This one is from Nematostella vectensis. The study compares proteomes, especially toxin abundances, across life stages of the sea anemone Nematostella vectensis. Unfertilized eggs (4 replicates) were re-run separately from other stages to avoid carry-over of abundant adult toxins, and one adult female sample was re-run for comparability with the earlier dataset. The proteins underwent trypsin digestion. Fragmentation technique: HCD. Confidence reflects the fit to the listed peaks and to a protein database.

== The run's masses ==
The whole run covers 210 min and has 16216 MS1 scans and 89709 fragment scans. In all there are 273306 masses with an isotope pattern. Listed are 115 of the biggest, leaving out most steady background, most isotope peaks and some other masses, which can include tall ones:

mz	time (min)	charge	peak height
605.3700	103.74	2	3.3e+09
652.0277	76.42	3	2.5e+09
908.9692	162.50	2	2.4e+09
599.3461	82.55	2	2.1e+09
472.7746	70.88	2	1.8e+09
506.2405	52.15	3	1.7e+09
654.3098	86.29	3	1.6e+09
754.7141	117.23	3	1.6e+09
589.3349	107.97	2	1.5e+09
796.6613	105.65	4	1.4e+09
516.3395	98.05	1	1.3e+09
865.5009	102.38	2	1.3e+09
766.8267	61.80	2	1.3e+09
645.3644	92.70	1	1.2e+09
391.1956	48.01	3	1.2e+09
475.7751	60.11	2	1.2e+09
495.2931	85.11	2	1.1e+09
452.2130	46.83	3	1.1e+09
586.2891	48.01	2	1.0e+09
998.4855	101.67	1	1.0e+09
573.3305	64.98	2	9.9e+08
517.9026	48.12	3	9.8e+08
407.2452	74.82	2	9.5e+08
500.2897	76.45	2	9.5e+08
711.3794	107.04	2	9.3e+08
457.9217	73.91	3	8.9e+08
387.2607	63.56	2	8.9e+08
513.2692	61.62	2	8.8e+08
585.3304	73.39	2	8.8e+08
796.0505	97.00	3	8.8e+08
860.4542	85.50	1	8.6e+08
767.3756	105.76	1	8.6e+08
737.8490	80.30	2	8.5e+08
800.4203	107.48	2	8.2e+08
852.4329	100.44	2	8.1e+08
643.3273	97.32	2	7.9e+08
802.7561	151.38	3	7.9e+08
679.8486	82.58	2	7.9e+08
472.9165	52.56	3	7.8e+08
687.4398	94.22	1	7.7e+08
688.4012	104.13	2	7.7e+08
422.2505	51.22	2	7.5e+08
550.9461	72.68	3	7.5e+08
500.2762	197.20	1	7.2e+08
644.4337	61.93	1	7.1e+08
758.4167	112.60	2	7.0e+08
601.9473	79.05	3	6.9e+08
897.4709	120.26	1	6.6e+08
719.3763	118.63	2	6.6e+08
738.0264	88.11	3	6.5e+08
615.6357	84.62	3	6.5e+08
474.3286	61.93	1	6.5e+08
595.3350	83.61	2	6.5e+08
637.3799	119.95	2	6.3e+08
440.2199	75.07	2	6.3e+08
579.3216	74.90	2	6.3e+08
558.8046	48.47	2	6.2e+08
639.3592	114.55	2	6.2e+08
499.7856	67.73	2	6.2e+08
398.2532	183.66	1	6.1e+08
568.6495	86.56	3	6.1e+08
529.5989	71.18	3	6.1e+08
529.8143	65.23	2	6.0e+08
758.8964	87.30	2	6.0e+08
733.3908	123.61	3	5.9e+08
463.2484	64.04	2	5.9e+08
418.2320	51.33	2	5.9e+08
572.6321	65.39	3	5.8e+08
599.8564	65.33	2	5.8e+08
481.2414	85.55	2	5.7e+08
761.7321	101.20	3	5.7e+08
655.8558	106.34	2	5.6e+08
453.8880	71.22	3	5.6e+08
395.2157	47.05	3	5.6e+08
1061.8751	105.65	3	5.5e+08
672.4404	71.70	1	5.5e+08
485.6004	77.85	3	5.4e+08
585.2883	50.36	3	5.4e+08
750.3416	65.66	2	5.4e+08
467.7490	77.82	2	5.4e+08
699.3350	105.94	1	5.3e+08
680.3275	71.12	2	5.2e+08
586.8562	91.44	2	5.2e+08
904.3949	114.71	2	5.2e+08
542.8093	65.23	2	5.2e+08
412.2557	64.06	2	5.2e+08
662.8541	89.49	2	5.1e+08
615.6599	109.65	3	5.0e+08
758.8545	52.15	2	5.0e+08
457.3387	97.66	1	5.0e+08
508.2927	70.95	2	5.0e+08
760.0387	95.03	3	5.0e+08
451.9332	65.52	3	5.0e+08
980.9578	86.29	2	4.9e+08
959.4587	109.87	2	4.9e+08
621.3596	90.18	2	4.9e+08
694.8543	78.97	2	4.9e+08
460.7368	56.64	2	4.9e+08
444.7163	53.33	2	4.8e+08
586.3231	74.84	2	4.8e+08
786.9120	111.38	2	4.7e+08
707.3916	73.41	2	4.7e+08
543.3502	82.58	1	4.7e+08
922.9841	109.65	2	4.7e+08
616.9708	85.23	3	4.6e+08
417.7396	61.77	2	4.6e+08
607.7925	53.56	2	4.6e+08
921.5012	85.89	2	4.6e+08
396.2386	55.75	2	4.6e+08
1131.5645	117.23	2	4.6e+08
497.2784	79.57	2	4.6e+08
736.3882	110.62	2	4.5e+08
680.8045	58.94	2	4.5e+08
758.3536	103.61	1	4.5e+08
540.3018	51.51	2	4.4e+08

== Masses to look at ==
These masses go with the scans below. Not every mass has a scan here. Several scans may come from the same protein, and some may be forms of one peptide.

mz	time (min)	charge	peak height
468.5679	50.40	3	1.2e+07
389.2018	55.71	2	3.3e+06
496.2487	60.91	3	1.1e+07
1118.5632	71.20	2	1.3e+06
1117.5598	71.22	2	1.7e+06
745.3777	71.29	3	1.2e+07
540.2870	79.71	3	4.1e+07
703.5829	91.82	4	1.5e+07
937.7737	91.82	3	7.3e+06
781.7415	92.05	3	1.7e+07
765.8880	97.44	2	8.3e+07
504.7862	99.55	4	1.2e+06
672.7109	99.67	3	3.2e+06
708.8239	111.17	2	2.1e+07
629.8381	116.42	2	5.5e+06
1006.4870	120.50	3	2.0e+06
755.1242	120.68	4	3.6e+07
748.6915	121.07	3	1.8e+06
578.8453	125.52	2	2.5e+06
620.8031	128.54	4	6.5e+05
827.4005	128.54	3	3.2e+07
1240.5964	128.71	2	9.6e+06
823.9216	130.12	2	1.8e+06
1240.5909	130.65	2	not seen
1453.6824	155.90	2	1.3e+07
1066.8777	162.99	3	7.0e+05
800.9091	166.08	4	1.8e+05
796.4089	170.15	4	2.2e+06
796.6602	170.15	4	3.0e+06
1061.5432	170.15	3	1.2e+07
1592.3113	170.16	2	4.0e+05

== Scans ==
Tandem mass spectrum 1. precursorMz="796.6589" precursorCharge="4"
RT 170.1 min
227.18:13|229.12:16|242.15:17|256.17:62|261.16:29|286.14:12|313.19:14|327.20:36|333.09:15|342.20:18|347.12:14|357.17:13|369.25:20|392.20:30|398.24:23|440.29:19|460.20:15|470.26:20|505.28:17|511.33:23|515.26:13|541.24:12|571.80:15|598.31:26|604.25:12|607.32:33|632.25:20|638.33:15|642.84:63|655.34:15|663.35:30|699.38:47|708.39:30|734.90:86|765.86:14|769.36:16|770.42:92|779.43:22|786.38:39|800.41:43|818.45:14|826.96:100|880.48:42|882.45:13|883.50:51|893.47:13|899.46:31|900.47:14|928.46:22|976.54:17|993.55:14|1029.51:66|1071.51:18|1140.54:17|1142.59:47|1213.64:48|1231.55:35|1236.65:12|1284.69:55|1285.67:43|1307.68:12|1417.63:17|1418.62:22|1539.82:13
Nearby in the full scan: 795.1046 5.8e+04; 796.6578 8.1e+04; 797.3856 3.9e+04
Peaks accounted for: internal LL (227.18), b2 (229.12), internal IQ (242.15), internal LAA (256.17), y2 (261.16), internal LGD (286.14), internal AAIA (327.20), internal GDC[Carbamidomethyl] (333.09), b3 (342.20), internal C[Carbamidomethyl]W (347.12), internal DIQ (357.17), internal LLAA (369.25), y3 (392.20), internal C[Carbamidomethyl]WL (460.20), b4 (470.26), y4 (505.28), y9^2 (515.26), y10^2 (571.80), b5 (598.31), y11^2 (607.32), y12^2 (642.84), b6 (655.34), y6 (663.35), y13^2 (699.38), y14^2 (734.90), b7-NH3 (769.36), y15^2 (770.42), b7 (786.38), y7 (800.41), y16-NH3^2 (818.45), y16^2 (826.96), y17^2 (883.50), b8 (899.46), y8 (928.46), y18^2 (976.54), y9 (1029.51), b10 (1071.51), y10 (1142.59), y11 (1213.64), b11 (1231.55), y12 (1284.69), b12 (1417.63), b12+i (1418.62), y15 (1539.82)
Best match: LDIQQGMLGDC[Carbamidomethyl]WLLAAIAALTQHSALMNK at M+1
Conf.: 99%
From: Uncharacterized protein (NEMVEDRAFT_v1g243450, A7S7W7)

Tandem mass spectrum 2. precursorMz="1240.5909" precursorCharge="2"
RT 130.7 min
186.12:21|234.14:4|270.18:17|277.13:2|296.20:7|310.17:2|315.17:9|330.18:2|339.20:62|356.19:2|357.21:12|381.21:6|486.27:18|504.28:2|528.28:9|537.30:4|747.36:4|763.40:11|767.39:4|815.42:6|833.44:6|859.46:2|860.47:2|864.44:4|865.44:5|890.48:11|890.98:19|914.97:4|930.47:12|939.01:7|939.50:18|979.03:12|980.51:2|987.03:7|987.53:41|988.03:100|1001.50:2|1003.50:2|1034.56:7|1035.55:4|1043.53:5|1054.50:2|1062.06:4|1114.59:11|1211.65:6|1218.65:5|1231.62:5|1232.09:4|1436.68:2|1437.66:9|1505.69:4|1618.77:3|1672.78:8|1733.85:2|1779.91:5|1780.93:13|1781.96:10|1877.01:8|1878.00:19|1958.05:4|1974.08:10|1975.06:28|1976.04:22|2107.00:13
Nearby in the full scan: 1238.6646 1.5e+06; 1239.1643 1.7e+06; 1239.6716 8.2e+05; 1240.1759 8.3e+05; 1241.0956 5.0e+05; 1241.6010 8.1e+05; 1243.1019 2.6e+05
Peaks accounted for: y2 (234.14), b4-H2O (356.19), y3 (381.21), y4 (528.28), b7 (747.36), y7 (815.42), y8 (930.47), y9 (1043.53), y10 (1114.59), parent-NH3^2 (1232.09), b13 (1437.66), y14 (1618.77), y15 (1733.85), y18 (2107.00)
Best match: STGKPFEDDEFLAIDSSIFFSK
Conf.: 90%
From: Uncharacterized protein (NEMVEDRAFT_v1g243450, A7S7W7)

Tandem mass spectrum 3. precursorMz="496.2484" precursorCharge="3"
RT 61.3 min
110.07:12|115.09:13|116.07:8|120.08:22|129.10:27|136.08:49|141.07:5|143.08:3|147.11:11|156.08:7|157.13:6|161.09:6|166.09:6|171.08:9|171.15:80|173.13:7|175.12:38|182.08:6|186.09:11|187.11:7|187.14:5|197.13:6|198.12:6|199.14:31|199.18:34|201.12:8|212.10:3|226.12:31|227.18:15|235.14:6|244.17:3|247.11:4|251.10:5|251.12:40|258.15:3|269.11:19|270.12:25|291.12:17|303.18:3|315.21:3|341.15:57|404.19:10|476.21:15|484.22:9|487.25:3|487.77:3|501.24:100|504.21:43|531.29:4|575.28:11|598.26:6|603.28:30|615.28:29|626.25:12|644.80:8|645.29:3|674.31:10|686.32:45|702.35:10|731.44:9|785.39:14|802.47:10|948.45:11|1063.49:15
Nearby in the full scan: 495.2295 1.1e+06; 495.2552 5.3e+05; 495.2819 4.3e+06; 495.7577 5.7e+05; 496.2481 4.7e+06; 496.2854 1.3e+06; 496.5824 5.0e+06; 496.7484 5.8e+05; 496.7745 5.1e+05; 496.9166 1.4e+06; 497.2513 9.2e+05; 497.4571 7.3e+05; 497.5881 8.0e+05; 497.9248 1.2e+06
Peaks accounted for: immonium Y (136.08), a2 (171.15), y1 (175.12), internal AN (186.09), internal VP (197.13), internal PQ-CO (198.12), b2 (199.14), internal NP (212.10), internal PQ (226.12), y4^2 (251.12), internal PQD (341.15), y3 (404.19), y4-NH3 (484.22), y4 (501.24), internal PQDY (504.21), y5-NH3 (598.26), internal PQDYV (603.28), y5 (615.28), y11^2 (644.80), internal PQDYVA (674.31), y6 (686.32), b6 (702.35), y7 (785.39), y8 (948.45), y9 (1063.49)
Best match: VVPQDYVANPNDR
Conf.: 99%
From: Uncharacterized protein (NEMVEDRAFT_v1g243450, A7S7W7)

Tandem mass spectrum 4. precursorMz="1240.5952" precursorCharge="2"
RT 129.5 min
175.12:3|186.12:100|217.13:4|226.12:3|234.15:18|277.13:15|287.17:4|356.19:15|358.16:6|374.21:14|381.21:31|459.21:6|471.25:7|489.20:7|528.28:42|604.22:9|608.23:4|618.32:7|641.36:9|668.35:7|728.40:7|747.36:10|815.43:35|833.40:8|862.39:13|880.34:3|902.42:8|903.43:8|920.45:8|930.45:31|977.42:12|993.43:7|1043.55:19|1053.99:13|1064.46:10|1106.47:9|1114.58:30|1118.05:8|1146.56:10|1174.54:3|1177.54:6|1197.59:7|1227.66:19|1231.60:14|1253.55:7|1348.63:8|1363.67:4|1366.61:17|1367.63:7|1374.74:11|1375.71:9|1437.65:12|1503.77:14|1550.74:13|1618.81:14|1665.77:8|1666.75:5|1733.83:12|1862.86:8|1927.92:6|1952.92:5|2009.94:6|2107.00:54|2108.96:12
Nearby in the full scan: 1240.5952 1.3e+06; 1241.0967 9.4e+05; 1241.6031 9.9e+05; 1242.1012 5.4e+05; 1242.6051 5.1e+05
The same precursor as scan 2. The peaks in common include scan 2's y3, y4, y7, y8, y9, y10, y15 and y18.
Peaks accounted for: internal GK (186.12), y2 (234.15), internal TGK (287.17), b4-H2O (356.19), b4 (374.21), y3 (381.21), b5 (471.25), internal PFED (489.20), y4 (528.28), internal PFEDD (604.22), b6 (618.32), y5 (641.36), y6 (728.40), b7 (747.36), y7 (815.43), b15^2 (833.40), b8 (862.39), y8 (930.45), b9 (977.42), y9 (1043.55), y18^2 (1053.99), b10 (1106.47), y10 (1114.58), y19^2 (1118.05), y20^2 (1146.56), y11 (1227.66), parent-H2O^2 (1231.60), b11 (1253.55), b12 (1366.61), y12 (1374.74), b13 (1437.65), y13 (1503.77), b14 (1550.74), y14 (1618.81), b15 (1665.77), y15 (1733.83), y16 (1862.86), b18 (1952.92), y17 (2009.94), y18 (2107.00)
Best match: STGKPFEDDEFLAIDSSIFFSK
Conf.: 99%
From: Uncharacterized protein (NEMVEDRAFT_v1g243450, A7S7W7)

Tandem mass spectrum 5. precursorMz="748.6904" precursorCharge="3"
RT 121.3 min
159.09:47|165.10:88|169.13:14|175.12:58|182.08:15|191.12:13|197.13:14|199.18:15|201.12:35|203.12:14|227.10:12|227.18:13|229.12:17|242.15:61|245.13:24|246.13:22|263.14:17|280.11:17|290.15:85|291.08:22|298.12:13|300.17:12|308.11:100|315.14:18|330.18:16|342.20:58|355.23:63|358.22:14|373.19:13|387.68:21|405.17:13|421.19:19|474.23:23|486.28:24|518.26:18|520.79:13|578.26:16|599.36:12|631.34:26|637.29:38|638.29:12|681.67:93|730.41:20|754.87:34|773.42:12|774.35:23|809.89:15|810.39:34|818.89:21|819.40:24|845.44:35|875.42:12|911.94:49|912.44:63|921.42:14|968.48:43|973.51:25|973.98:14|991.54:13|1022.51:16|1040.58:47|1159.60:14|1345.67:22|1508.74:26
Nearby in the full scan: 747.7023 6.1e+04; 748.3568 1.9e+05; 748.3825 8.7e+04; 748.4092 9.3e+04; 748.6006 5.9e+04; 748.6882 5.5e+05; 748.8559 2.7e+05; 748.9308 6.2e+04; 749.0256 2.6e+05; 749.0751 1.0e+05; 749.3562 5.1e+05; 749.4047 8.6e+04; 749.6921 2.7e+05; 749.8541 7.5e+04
Peaks accounted for: immonium W (159.09), y1 (175.12), a2 (280.11), y2 (290.15), b2 (308.11), internal IID (342.20), y3 (405.17), b3 (421.19), y4 (518.26), y5 (631.34), y6 (730.41), y12^2 (754.87), y13-H2O^2 (809.89), y13-NH3^2 (810.39), y13^2 (818.89), y13^2+i (819.40), y7 (845.44), y14^2 (911.94), y14^2+i (912.44), y15^2 (968.48), y9 (1159.60), y11 (1345.67), y12 (1508.74)
Best match: FC[Carbamidomethyl]IWQYGEWKDVIIDDR at M+1
Conf.: 99%
From: Uncharacterized protein (NEMVEDRAFT_v1g243450, A7S7W7)

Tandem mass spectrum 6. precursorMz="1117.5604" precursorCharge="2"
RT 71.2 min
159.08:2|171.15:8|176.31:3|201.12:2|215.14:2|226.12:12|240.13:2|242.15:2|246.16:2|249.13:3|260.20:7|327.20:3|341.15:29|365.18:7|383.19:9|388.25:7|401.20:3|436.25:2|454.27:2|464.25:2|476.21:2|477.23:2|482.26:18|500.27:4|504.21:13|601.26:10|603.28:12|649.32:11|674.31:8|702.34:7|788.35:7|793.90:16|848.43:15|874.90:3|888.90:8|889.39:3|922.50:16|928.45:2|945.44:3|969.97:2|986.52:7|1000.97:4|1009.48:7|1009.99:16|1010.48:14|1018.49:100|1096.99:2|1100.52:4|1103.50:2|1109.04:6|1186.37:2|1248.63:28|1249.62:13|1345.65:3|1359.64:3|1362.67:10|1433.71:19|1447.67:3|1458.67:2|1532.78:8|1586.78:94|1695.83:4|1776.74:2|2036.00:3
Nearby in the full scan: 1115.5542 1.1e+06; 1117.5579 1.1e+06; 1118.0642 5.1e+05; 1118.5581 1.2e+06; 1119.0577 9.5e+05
Against scan 3, the neutral mass is about 747.38 Da heavier. Shared peaks include that scan's b6. Moved by the same mass: scan 3's y1 to 922.50 (y8 here), y4 to 1248.63 (y11 here), y5 to 1362.67 (y12 here), y6 to 1433.71 (y13 here), y7 to 1532.78 (y14 here).
Peaks accounted for: internal TG (159.08), a2 (171.15), internal PQ (226.12), internal GAL (242.15), y2 (260.20), internal PQD (341.15), y4 (388.25), internal PQDY (504.21), internal PQDYV (603.28), internal PQDYVA (674.31), b6 (702.34), y15^2 (848.43), y8 (922.50), y17^2 (969.97), y18-H2O^2 (1009.48), y18-NH3^2 (1009.99), y18^2 (1018.49), parent-NH3^2 (1109.04), y11 (1248.63), y12-NH3 (1345.65), y12 (1362.67), y13 (1433.71), y14 (1532.78)
Best match: VVPQDYVANPNDRNYTGALK
Conf.: 99%
From: Uncharacterized protein (NEMVEDRAFT_v1g243450, A7S7W7)

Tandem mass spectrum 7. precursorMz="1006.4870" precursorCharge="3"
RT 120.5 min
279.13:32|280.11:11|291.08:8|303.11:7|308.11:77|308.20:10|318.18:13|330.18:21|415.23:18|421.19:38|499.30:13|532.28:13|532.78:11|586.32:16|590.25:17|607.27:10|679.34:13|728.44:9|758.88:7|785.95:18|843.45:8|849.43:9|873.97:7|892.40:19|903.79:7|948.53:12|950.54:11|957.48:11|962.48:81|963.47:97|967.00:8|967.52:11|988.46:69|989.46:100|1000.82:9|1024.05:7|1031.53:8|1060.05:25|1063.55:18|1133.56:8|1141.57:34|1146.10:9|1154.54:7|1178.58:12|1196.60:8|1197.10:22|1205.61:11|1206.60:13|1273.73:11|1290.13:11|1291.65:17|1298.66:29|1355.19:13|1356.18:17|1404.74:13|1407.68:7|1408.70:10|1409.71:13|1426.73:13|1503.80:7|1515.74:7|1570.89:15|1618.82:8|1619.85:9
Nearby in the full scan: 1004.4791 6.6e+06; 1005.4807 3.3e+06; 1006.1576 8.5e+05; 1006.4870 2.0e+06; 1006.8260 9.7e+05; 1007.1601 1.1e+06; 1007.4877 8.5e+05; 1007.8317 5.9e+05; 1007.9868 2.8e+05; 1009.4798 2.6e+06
Peaks accounted for: a2 (280.11), b2 (308.11), y3 (318.18), b3 (421.19), y9^2 (532.28), b4 (607.27), y6 (679.34), y15^2 (873.97), y22^3 (903.79), y8 (948.53), y16^2 (967.00), y17^2 (1031.53), y18^2 (1060.05), y9 (1063.55), y19^2 (1141.57), y10 (1178.58), y20-H2O^2 (1196.60), y20-NH3^2 (1197.10), y20^2 (1205.61), y21-NH3^2 (1290.13), y11 (1291.65), y21^2 (1298.66), y22^2 (1355.19), y12 (1404.74), y13 (1503.80), y14 (1618.82)
Best match: FC[Carbamidomethyl]IWQYGEWKDVIIDDRLPTYNGK at M+1
Conf.: 90%
From: Uncharacterized protein (NEMVEDRAFT_v1g243450, A7S7W7)

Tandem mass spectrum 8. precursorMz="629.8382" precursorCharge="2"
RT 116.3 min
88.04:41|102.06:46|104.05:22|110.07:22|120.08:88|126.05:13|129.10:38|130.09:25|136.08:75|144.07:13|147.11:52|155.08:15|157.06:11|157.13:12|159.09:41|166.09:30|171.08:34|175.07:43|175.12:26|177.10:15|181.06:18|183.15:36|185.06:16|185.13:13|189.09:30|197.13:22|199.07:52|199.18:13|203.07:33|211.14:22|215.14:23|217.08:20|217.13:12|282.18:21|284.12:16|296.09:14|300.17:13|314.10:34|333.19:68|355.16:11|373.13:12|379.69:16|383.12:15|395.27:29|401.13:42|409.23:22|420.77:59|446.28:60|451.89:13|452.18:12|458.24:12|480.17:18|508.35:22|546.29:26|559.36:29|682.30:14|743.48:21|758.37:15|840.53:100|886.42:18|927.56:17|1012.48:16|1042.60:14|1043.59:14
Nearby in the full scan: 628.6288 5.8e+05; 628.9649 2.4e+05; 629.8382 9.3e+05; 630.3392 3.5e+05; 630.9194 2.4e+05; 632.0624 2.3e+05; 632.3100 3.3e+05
Peaks accounted for: immonium D (88.04), a1 (102.06), y1-H2O (129.10), y1-NH3 (130.09), y1 (147.11), internal LA-CO (157.13), immonium W (159.09), internal SD-CO (175.07), internal PL-CO (183.15), internal SD-H2O (185.06), internal LA (185.13), a2 (189.09), b2-H2O (199.07), internal SD (203.07), internal PL (211.14), b2 (217.08), internal PLA (282.18), internal LW (300.17), b3-H2O (314.10), y2 (333.19), internal PLAI (395.27), b4-H2O (401.13), y7^2 (420.77), y3 (446.28), internal PLAIL (508.35), y4 (559.36), b7-H2O (682.30), y6 (743.48), y7 (840.53), y8 (927.56), y9 (1042.60)
Best match: ESDSPLAILWK
Conf.: 99%
From: EXPERA domain-containing protein (NEMVEDRAFT_v1g134340, A7SVP9)

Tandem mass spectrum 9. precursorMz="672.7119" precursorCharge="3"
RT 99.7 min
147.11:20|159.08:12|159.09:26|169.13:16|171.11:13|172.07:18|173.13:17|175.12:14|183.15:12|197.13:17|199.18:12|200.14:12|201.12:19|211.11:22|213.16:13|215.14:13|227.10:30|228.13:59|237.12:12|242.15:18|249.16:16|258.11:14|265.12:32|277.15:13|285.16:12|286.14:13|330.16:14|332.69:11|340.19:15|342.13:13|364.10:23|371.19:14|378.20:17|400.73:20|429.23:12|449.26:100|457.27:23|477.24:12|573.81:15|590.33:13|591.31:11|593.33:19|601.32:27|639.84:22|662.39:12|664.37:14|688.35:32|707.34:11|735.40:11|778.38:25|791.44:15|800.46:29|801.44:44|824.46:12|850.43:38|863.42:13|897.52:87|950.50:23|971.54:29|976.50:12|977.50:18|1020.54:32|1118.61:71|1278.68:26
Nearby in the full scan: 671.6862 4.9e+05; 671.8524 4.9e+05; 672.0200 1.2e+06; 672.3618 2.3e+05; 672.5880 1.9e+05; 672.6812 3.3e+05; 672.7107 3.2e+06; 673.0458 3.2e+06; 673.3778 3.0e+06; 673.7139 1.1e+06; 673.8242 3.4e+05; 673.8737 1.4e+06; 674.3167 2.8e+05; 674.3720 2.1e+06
Peaks accounted for: y1 (147.11), b2 (200.14), y9^2 (591.31), y10^2 (639.84), y10 (1278.68)
Best match: AKGLAPSLPEDLYC[Carbamidomethyl]LIKK
Conf.: 90%
From: Small ribosomal subunit protein uS15 (NEMVEDRAFT_v1g235818, A7SQP1)

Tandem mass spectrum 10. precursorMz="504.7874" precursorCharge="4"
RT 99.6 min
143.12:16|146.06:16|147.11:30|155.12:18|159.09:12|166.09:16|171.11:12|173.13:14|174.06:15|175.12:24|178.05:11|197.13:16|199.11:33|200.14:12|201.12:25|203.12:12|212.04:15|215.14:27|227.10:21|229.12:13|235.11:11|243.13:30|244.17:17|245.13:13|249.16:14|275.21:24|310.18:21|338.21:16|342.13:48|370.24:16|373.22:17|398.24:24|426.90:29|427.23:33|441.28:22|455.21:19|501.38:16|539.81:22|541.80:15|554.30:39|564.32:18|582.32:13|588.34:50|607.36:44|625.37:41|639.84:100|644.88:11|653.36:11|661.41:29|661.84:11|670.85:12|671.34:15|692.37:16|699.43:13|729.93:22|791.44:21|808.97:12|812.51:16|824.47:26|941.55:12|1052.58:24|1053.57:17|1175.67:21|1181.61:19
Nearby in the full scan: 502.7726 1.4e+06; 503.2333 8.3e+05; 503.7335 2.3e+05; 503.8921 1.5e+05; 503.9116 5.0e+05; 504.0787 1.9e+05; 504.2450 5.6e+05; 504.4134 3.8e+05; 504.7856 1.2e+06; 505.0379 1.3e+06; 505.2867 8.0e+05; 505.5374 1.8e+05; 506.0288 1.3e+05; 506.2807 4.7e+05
Same neutral mass as scan 9, at another charge and at about the same time. Shared peaks include scan 9's b2, y1 and y10^2.
Peaks accounted for: y1 (147.11), b2 (200.14), y2 (275.21), internal PED (342.13), b4 (370.24), y10^3 (426.90), y10^3+i (427.23), b5 (441.28), internal LPED (455.21), y4 (501.38), y9-H2O^2 (582.32), b7-H2O (607.36), b7 (625.37), y10^2 (639.84), y5 (661.41), y6 (824.47), y8 (1052.58), y9 (1181.61)
Best match: AKGLAPSLPEDLYC[Carbamidomethyl]LIKK
Conf.: 99%
From: Small ribosomal subunit protein uS15 (NEMVEDRAFT_v1g235818, A7SQP1)

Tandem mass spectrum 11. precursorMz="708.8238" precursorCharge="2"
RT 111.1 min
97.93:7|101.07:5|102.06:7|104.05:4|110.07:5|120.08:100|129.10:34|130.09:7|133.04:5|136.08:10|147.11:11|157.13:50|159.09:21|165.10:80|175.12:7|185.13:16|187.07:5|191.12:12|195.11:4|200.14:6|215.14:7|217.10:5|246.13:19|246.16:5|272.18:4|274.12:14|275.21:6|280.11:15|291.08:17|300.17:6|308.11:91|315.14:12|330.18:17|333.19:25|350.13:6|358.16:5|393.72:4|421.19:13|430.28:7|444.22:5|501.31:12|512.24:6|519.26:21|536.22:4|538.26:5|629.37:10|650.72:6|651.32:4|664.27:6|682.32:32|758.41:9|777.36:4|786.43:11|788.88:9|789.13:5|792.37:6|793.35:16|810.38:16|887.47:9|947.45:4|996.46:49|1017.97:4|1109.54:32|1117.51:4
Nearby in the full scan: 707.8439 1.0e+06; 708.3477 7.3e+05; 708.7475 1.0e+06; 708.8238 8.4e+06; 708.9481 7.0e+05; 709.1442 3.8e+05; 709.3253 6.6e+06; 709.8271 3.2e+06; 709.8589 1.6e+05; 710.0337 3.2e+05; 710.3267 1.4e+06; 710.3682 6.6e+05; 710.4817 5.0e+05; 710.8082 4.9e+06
Peaks accounted for: immonium Q (101.07), immonium E (102.06), immonium F (120.08), y1-H2O (129.10), y1-NH3 (130.09), immonium C(cam) (133.04), immonium Y (136.08), y1 (147.11), immonium W (159.09), internal GE (187.07), internal C[Carbamidomethyl]I-CO (246.13), internal IW-CO (272.18), internal C[Carbamidomethyl]I (274.12), a2 (280.11), internal IW (300.17), b2 (308.11), internal WQ (315.14), y2 (333.19), internal YGE (350.13), b3 (421.19), y3-H2O (444.22), y4 (519.26), internal YGEW (536.22), y5 (682.32), y6-H2O (792.37), y6-NH3 (793.35), y6 (810.38), y7 (996.46), y8 (1109.54)
Best match: FC[Carbamidomethyl]IWQYGEWK
Conf.: 99%
From: Uncharacterized protein (NEMVEDRAFT_v1g243450, A7S7W7)

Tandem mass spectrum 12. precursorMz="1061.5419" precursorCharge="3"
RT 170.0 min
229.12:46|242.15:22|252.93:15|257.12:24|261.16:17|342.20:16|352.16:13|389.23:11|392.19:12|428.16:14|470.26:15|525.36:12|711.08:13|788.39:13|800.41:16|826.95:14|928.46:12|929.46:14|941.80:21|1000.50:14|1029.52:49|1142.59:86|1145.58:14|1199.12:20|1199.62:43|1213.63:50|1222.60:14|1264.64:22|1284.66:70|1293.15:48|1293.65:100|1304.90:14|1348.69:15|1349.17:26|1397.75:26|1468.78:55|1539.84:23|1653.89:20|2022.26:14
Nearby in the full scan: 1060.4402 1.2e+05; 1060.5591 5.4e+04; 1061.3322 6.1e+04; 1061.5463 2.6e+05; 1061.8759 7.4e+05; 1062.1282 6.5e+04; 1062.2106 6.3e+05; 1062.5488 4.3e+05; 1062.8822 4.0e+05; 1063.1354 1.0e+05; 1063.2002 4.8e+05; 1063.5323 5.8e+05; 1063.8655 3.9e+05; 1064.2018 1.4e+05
Peaks accounted for: b2 (229.12), internal IQ (242.15), internal QQ (257.12), y2 (261.16), b3 (342.20), y3 (392.19), b4 (470.26), y7 (800.41), y16^2 (826.95), y8 (928.46), y8+i (929.46), y9 (1029.52), y10 (1142.59), y22^2 (1199.12), y22^2+i (1199.62), y11 (1213.63), y23^2 (1264.64), y12 (1284.66), y24^2 (1293.15), y24^2+i (1293.65), y25-NH3^2 (1348.69), y13 (1397.75), y14 (1468.78), y15 (1539.84)
Best match: LDIQQGMLGDC[Carbamidomethyl]WLLAAIAALTQHSALMNK
Conf.: 99%
From: Uncharacterized protein (NEMVEDRAFT_v1g243450, A7S7W7)

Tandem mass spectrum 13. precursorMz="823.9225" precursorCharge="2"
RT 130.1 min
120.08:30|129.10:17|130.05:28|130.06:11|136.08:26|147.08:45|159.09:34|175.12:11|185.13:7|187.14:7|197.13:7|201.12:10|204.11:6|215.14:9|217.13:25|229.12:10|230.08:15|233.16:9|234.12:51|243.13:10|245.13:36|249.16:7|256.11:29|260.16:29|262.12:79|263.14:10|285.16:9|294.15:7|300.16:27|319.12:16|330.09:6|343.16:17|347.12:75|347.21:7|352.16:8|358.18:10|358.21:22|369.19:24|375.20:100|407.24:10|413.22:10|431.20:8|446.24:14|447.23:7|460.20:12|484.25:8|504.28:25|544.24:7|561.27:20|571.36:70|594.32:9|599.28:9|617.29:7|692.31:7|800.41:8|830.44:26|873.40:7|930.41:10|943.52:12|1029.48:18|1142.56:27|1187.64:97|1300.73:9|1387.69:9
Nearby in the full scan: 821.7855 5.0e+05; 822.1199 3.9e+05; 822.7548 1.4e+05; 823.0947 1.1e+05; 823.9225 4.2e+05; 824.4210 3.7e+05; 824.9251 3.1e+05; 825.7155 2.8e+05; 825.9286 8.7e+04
Peaks accounted for: immonium F (120.08), immonium W (159.09), y1 (175.12), a2 (319.12), b2 (347.12), internal IPF (358.21), b3 (460.20), y5 (571.36), y11^2 (594.32), internal PFLGSD (617.29), y8 (830.44), y9 (943.52), y11 (1187.64), y12 (1300.73)
Best match: WC[Carbamidomethyl]IPFLGSDPSIVR
Conf.: 90%
From: Saccharopine dehydrogenase NADP binding domain-containing protein (NEMVEDRAFT_v1g179729, A7RMC7)

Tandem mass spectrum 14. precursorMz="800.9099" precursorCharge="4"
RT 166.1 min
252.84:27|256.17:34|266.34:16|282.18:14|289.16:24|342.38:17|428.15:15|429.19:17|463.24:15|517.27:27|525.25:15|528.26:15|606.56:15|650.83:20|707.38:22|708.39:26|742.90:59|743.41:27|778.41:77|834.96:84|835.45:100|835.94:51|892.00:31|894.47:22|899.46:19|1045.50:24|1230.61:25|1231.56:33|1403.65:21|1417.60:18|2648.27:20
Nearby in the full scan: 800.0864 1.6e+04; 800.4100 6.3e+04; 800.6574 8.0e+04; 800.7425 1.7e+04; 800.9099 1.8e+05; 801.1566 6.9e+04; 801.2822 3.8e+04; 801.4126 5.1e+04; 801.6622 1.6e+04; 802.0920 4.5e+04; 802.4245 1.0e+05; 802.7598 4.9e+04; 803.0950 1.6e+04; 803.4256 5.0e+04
Peaks accounted for: internal LAA (256.17), y12^2 (650.83), y13^2 (707.38), y14^2 (742.90), y15^2 (778.41), y16^2 (834.96), y16^2+i (835.45), b8 (899.46), y9 (1045.50)
Best match: LDIQQGMLGDC[Carbamidomethyl]WLLAAIAALTQHSALM[Oxidation]NK at M+2
Conf.: 90%
From: Uncharacterized protein (NEMVEDRAFT_v1g243450, A7S7W7)

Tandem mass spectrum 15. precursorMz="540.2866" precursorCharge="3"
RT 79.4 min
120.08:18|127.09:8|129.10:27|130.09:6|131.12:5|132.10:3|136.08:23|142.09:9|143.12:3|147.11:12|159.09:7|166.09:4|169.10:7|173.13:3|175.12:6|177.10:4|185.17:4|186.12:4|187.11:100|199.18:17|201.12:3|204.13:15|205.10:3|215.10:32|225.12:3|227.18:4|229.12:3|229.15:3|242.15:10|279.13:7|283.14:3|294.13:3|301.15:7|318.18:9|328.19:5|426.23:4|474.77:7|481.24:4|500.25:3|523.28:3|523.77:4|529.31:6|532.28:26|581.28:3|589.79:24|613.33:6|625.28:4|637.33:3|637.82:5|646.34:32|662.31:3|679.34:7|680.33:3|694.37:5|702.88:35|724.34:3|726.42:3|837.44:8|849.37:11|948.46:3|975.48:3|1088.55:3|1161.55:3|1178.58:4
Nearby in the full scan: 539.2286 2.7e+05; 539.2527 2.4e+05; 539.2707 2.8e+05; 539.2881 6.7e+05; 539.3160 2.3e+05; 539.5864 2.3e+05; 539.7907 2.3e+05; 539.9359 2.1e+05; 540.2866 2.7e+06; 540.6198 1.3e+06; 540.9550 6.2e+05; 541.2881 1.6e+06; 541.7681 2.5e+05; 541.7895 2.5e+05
Peaks accounted for: y1-H2O (129.10), y1-NH3 (130.09), immonium Y (136.08), y1 (147.11), y2-H2O (186.12), a2 (187.11), internal II-CO (199.18), internal ID-CO (201.12), y2 (204.13), b2 (215.10), internal II (227.18), internal ID (229.12), y3-NH3 (301.15), y3 (318.18), b3 (328.19), y8^2 (474.77), y4 (481.24), internal IDDR (500.25), y9-H2O^2 (523.28), y9-NH3^2 (523.77), y9^2 (532.28), y10-NH3^2 (581.28), y10^2 (589.79), y11-H2O^2 (637.33), y11-NH3^2 (637.82), y11^2 (646.34), y6-NH3 (662.31), y6 (679.34), y12-NH3^2 (694.37), y12^2 (702.88), y10-NH3 (1161.55), y10 (1178.58)
Best match: DVIIDDRLPTYNGK
Conf.: 99%
From: Uncharacterized protein (NEMVEDRAFT_v1g243450, A7S7W7)

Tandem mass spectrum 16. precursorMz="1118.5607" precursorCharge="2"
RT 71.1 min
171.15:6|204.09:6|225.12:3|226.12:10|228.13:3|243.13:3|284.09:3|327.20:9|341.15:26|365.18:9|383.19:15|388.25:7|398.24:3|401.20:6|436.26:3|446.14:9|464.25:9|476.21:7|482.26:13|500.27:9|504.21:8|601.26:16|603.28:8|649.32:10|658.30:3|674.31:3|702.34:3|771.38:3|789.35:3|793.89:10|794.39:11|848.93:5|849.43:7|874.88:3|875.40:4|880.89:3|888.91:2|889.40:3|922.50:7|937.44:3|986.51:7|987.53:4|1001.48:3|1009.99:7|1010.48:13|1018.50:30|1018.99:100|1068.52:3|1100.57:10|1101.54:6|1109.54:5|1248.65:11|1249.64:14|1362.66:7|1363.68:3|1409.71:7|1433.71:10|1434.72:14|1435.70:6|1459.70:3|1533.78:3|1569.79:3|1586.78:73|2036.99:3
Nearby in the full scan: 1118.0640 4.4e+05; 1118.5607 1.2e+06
Peaks accounted for: a2 (171.15), y4 (388.25), b6 (702.34), y8 (922.50), b9 (986.51), y18-NH3^2 (1009.99), y18-NH3^2+i (1010.48), y18^2 (1018.50), y18^2+i (1018.99), y11 (1248.65), y12 (1362.66), y13 (1433.71), y13+i (1434.72)
Best match: VVPQDYVANPNDRNYTGALK at M+2
Conf.: 50%
Close rivals: VVPQ[Deamidated]DYVANPNDRNYTGALK at M+1, 15%
A deamidated peptide is hard to tell from a heavier isotope of the unmodified one.
From: Uncharacterized protein (NEMVEDRAFT_v1g243450, A7S7W7), if the peptide is right

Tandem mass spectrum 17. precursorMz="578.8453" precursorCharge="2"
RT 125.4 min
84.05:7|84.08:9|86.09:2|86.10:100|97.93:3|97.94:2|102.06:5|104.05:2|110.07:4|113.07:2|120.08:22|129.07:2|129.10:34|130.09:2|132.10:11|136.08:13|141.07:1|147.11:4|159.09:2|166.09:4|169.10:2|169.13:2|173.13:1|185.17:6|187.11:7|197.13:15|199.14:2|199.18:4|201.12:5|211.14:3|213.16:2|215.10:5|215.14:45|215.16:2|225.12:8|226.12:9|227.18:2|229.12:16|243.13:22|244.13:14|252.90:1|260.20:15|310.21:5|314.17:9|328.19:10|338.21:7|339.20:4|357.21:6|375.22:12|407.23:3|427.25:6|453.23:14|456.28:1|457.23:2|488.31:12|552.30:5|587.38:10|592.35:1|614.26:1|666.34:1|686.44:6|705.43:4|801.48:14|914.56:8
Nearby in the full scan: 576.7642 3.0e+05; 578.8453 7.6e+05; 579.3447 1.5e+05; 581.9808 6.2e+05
Peaks accounted for: no ion series assigned
Best match: no peptide assigned

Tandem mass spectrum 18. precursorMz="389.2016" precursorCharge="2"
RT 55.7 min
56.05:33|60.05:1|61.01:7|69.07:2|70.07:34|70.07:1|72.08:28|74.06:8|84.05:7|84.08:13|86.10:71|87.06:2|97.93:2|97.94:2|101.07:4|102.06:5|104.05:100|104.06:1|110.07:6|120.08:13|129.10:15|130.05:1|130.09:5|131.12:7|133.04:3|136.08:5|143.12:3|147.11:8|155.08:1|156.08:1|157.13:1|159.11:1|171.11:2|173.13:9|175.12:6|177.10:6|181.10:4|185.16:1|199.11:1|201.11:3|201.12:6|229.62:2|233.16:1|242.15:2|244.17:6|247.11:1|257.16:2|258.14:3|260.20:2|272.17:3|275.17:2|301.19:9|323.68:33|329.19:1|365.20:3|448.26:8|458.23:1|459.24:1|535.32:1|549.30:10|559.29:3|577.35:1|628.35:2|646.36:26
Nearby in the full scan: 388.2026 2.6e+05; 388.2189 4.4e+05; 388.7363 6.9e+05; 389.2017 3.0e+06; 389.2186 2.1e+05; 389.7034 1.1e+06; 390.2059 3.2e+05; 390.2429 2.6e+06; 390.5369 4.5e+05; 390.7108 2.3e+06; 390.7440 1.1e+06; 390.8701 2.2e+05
Peaks accounted for: immonium P (70.07), immonium T (74.06), immonium K-NH3 (84.08), immonium M (104.05), immonium F (120.08), y1-H2O (129.10), y1-NH3 (130.09), y1 (147.11), internal GP (155.08), internal PT-CO (171.11), internal PT-H2O (181.10), internal PT (199.11), a2 (201.11), y2 (244.17), y3 (301.19), y6^2 (323.68), y4 (448.26), y5 (549.30), y6-H2O (628.35), y6 (646.36)
Best match: MPTFGPK
Conf.: 99%
From: Saccharopine dehydrogenase NADP binding domain-containing protein (NEMVEDRAFT_v1g179729, A7RMC7)

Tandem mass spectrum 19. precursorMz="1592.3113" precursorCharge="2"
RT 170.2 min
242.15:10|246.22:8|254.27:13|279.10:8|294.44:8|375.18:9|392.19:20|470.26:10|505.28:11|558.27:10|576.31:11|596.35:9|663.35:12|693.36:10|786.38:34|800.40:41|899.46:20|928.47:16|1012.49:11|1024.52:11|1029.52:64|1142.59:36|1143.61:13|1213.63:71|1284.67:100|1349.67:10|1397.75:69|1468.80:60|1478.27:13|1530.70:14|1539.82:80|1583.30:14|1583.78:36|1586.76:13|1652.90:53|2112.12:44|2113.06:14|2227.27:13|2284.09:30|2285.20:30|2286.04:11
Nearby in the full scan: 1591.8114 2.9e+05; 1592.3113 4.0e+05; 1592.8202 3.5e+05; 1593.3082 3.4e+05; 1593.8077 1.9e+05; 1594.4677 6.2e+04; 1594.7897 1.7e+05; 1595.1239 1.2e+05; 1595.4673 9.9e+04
Peaks accounted for: internal IQ (242.15), y3-NH3 (375.18), y3 (392.19), b4 (470.26), y4 (505.28), y5 (576.31), y6 (663.35), b7 (786.38), y7 (800.40), b8 (899.46), y8 (928.47), y9-NH3 (1012.49), y9 (1029.52), y10 (1142.59), y11 (1213.63), y12 (1284.67), y13 (1397.75), y14 (1468.80), b13 (1530.70), y15 (1539.82), parent-NH3^2 (1583.30), y16 (1652.90), y19 (2112.12)
Best match: LDIQQGMLGDC[Carbamidomethyl]WLLAAIAALTQHSALMNK at M+1
Conf.: 99%
From: Uncharacterized protein (NEMVEDRAFT_v1g243450, A7S7W7)

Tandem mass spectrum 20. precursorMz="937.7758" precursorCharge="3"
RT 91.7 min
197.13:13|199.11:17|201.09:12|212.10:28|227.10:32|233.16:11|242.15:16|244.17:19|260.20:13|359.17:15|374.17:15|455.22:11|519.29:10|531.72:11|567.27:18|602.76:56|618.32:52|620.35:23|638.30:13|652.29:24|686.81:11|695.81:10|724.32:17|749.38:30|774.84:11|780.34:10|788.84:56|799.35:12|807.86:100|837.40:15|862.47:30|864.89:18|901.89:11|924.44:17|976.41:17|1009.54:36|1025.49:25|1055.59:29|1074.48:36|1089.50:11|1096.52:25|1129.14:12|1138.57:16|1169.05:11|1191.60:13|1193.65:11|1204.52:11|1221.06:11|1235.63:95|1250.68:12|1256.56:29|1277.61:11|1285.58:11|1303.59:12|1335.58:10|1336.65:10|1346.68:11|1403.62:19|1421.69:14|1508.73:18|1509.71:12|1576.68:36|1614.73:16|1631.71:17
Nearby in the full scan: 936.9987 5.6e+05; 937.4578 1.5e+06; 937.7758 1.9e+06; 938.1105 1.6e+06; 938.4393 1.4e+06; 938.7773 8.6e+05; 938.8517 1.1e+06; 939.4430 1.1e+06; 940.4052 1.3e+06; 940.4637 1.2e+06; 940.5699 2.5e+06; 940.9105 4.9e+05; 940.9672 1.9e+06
Peaks accounted for: internal EP-CO (199.11), internal EP (227.10), b3 (242.15), y2 (260.20), internal PEF (374.17), y4 (519.29), b11^2 (602.76), y10^2 (618.32), y5 (620.35), b12^2 (652.29), b13-H2O^2 (686.81), b13^2 (695.81), b14^2 (724.32), y6 (749.38), b15^2 (788.84), y7 (862.47), b17^2 (901.89), b9 (976.41), y8 (1009.54), y9 (1138.57), b11 (1204.52), y21^2 (1221.06), y10 (1235.63), y22^2 (1285.58), b12 (1303.59), y12 (1421.69), y13 (1508.73), b15 (1576.68)
Best match: AAVENGC[Carbamidomethyl]HHLDVSGEPEFLETMQLK
Conf.: 99%
From: Saccharopine dehydrogenase NADP binding domain-containing protein (NEMVEDRAFT_v1g179729, A7RMC7)

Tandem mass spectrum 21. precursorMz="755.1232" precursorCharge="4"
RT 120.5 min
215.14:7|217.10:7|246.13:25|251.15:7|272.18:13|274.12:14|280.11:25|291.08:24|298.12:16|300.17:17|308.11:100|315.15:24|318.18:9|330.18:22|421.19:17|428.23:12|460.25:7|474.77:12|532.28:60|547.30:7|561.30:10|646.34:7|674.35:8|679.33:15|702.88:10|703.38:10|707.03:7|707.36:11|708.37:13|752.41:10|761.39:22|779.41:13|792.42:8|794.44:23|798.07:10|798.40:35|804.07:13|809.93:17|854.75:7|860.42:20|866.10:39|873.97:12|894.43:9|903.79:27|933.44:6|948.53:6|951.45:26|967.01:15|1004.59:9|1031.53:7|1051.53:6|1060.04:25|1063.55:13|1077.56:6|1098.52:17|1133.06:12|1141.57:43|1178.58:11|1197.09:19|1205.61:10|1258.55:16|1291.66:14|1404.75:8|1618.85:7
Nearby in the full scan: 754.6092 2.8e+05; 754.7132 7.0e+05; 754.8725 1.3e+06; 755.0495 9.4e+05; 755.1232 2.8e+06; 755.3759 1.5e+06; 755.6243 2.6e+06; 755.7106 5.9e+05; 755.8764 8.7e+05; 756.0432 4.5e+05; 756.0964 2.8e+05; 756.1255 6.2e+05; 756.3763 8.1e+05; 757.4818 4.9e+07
Peaks accounted for: internal C[Carbamidomethyl]I-CO (246.13), internal IW-CO (272.18), internal C[Carbamidomethyl]I (274.12), a2 (280.11), internal IW (300.17), b2 (308.11), internal WQ (315.15), y3 (318.18), b3 (421.19), internal IWQ (428.23), y8^2 (474.77), y9^2 (532.28), y11^2 (646.34), y12^2 (702.88), y12^2+i (703.38), y18^3 (707.03), y18^3+i (707.36), y13^2 (752.41), y19^3 (761.39), y7 (792.42), y20^3 (804.07), y14^2 (809.93), y21^3 (866.10), y15^2 (873.97), y22^3 (903.79), y8 (948.53), y16^2 (967.01), y17^2 (1031.53), y18-NH3^2 (1051.53), y18^2 (1060.04), y9 (1063.55), y19-NH3^2 (1133.06), y19^2 (1141.57), y10 (1178.58), y20-NH3^2 (1197.09), y20^2 (1205.61), y11 (1291.66), y12 (1404.75), y14 (1618.85)
Best match: FC[Carbamidomethyl]IWQYGEWKDVIIDDRLPTYNGK at M+1
Conf.: 99%
From: Uncharacterized protein (NEMVEDRAFT_v1g243450, A7S7W7)

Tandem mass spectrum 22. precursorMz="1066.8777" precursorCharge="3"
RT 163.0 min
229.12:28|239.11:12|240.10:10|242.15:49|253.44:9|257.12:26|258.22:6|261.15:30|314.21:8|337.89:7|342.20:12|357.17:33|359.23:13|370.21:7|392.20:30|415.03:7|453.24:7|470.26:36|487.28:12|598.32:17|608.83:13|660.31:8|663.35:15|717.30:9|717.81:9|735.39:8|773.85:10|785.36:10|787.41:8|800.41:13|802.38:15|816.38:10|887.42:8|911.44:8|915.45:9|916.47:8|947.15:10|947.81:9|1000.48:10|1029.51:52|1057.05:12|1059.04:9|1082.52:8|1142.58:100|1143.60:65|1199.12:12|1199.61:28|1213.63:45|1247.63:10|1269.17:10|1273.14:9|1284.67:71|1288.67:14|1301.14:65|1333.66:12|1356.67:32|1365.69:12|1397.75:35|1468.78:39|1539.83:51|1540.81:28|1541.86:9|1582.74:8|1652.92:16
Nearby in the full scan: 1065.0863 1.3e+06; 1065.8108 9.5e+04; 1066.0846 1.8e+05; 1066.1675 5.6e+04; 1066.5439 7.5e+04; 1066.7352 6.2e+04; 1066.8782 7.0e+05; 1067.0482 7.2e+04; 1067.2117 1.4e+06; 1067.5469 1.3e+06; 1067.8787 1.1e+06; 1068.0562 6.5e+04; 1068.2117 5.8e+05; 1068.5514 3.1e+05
Relative to scan 12, this peptide measures about 16.01 Da heavier. Shared peaks include scan 12's y9, y10, y11, y12, y13, y14, y15 and y22^2. Moved by the same mass, divided by the ion's charge: scan 12's y24^2 to 1301.14.
Peaks accounted for: b2 (229.12), internal IQ (242.15), internal QQ (257.12), y2 (261.15), a3 (314.21), b3 (342.20), internal DIQ (357.17), internal IQQ (370.21), y3 (392.20), b4-NH3 (453.24), b4 (470.26), b5 (598.32), y6 (663.35), b7-NH3 (785.36), y7 (800.41), b7 (802.38), y8-NH3 (911.44), b8 (915.45), y9 (1029.51), y10 (1142.58), y22^2 (1199.12), y11 (1213.63), y12 (1284.67), y24^2 (1301.14), y25-NH3^2 (1356.67), y13 (1397.75), y14 (1468.78), y15 (1539.83), y16 (1652.92)
Best match: LDIQQGM[Oxidation]LGDC[Carbamidomethyl]WLLAAIAALTQHSALMNK
Conf.: 99%
From: Uncharacterized protein (NEMVEDRAFT_v1g243450, A7S7W7)

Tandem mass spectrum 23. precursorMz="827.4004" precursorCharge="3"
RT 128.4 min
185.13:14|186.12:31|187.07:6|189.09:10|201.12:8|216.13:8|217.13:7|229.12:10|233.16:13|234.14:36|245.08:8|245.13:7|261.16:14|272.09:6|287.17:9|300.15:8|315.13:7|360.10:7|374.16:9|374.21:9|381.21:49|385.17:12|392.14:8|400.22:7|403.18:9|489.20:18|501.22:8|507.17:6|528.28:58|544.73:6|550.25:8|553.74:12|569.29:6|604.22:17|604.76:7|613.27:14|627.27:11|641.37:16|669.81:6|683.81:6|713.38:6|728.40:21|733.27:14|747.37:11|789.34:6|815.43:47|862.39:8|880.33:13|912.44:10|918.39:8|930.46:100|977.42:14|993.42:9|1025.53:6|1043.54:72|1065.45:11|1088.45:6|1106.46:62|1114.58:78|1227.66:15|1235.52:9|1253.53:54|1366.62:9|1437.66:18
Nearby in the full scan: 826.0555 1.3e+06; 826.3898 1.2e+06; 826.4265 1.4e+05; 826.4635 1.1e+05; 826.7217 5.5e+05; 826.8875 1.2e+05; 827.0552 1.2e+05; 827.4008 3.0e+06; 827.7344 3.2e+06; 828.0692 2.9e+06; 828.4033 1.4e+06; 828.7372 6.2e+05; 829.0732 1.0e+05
The same neutral mass as scan 4, in a different charge state. Recurring here: scan 4's y4, y5, y6, y7, y8, y9, y10 and y11.
Peaks accounted for: internal LA (185.13), internal GK (186.12), b2 (189.09), internal SI (201.12), y2-H2O (216.13), internal PF-CO (217.13), internal ID (229.12), internal FL-CO (233.16), y2 (234.14), internal ED (245.08), internal PF (245.13), internal FL (261.16), internal TGK (287.17), internal AID (300.15), internal EDD (360.10), y3 (381.21), internal FED (392.14), internal IDSS (403.18), internal PFED (489.20), internal FEDD (507.17), y4 (528.28), b10-H2O^2 (544.73), b10^2 (553.74), b11^2 (627.27), y5 (641.37), b12^2 (683.81), y6 (728.40), internal PFEDDE (733.27), b7 (747.37), y7 (815.43), b8 (862.39), y8-H2O (912.44), y8 (930.46), b9 (977.42), y9-H2O (1025.53), y9 (1043.54), b10-H2O (1088.45), b10 (1106.46), y10 (1114.58), y11 (1227.66), b11-H2O (1235.52), b11 (1253.53), b12 (1366.62), b13 (1437.66)
Best match: STGKPFEDDEFLAIDSSIFFSK
Conf.: 99%
From: Uncharacterized protein (NEMVEDRAFT_v1g243450, A7S7W7)

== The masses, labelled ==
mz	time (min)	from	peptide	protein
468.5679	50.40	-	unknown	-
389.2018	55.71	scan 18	MPTFGPK	Saccharopine dehydrogenase NADP binding domain-containing protein (A7RMC7)
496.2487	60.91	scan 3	VVPQDYVANPNDR	Uncharacterized protein (A7S7W7)
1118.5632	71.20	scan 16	VVPQDYVANPNDRNYTGALK at M+2 (uncertain)	Uncharacterized protein (A7S7W7), if the peptide is right
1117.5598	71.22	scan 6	VVPQDYVANPNDRNYTGALK	Uncharacterized protein (A7S7W7)
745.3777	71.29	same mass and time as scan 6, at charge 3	VVPQDYVANPNDRNYTGALK	Uncharacterized protein (A7S7W7)
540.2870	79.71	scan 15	DVIIDDRLPTYNGK	Uncharacterized protein (A7S7W7)
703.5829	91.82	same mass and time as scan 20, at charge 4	AAVENGC[Carbamidomethyl]HHLDVSGEPEFLETMQLK	Saccharopine dehydrogenase NADP binding domain-containing protein (A7RMC7)
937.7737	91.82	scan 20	AAVENGC[Carbamidomethyl]HHLDVSGEPEFLETMQLK	Saccharopine dehydrogenase NADP binding domain-containing protein (A7RMC7)
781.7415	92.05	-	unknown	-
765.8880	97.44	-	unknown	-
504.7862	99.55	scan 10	AKGLAPSLPEDLYC[Carbamidomethyl]LIKK	Small ribosomal subunit protein uS15 (A7SQP1)
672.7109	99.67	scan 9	AKGLAPSLPEDLYC[Carbamidomethyl]LIKK	Small ribosomal subunit protein uS15 (A7SQP1)
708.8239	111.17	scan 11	FC[Carbamidomethyl]IWQYGEWK	Uncharacterized protein (A7S7W7)
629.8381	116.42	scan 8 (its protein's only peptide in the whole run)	ESDSPLAILWK	EXPERA domain-containing protein (A7SVP9) (rests on one peptide)
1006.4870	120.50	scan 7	FC[Carbamidomethyl]IWQYGEWKDVIIDDRLPTYNGK at M+1	Uncharacterized protein (A7S7W7)
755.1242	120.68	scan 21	FC[Carbamidomethyl]IWQYGEWKDVIIDDRLPTYNGK at M+1	Uncharacterized protein (A7S7W7)
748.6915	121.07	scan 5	FC[Carbamidomethyl]IWQYGEWKDVIIDDR at M+1	Uncharacterized protein (A7S7W7)
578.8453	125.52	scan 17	unknown	-
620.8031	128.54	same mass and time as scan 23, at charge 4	STGKPFEDDEFLAIDSSIFFSK	Uncharacterized protein (A7S7W7)
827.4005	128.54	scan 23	STGKPFEDDEFLAIDSSIFFSK	Uncharacterized protein (A7S7W7)
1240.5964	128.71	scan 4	STGKPFEDDEFLAIDSSIFFSK	Uncharacterized protein (A7S7W7)
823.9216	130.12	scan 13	WC[Carbamidomethyl]IPFLGSDPSIVR	Saccharopine dehydrogenase NADP binding domain-containing protein (A7RMC7)
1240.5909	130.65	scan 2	STGKPFEDDEFLAIDSSIFFSK	Uncharacterized protein (A7S7W7)
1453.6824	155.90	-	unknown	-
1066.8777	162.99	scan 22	LDIQQGM[Oxidation]LGDC[Carbamidomethyl]WLLAAIAALTQHSALMNK	Uncharacterized protein (A7S7W7)
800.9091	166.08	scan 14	LDIQQGMLGDC[Carbamidomethyl]WLLAAIAALTQHSALM[Oxidation]NK at M+2	Uncharacterized protein (A7S7W7)
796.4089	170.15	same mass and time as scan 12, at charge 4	LDIQQGMLGDC[Carbamidomethyl]WLLAAIAALTQHSALMNK	Uncharacterized protein (A7S7W7)
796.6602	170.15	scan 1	LDIQQGMLGDC[Carbamidomethyl]WLLAAIAALTQHSALMNK at M+1	Uncharacterized protein (A7S7W7)
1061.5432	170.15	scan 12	LDIQQGMLGDC[Carbamidomethyl]WLLAAIAALTQHSALMNK	Uncharacterized protein (A7S7W7)
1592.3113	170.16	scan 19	LDIQQGMLGDC[Carbamidomethyl]WLLAAIAALTQHSALMNK at M+1	Uncharacterized protein (A7S7W7)

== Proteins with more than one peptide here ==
- Scans 1, 2, 3, 4, 5, 6, 7, 11, 12, 14, 15, 19, 21, 22 and 23: 8 peptides of Uncharacterized protein (NEMVEDRAFT_v1g243450, A7S7W7). These scans cover residues 15-36 and 64-136 of its 678 residues. Scan 16 may belong here too.
- Scans 13, 18 and 20: 3 peptides of Saccharopine dehydrogenase NADP binding domain-containing protein (NEMVEDRAFT_v1g179729, A7RMC7). These scans cover residues 105-129, 217-223 and 239-252 of its 426 residues.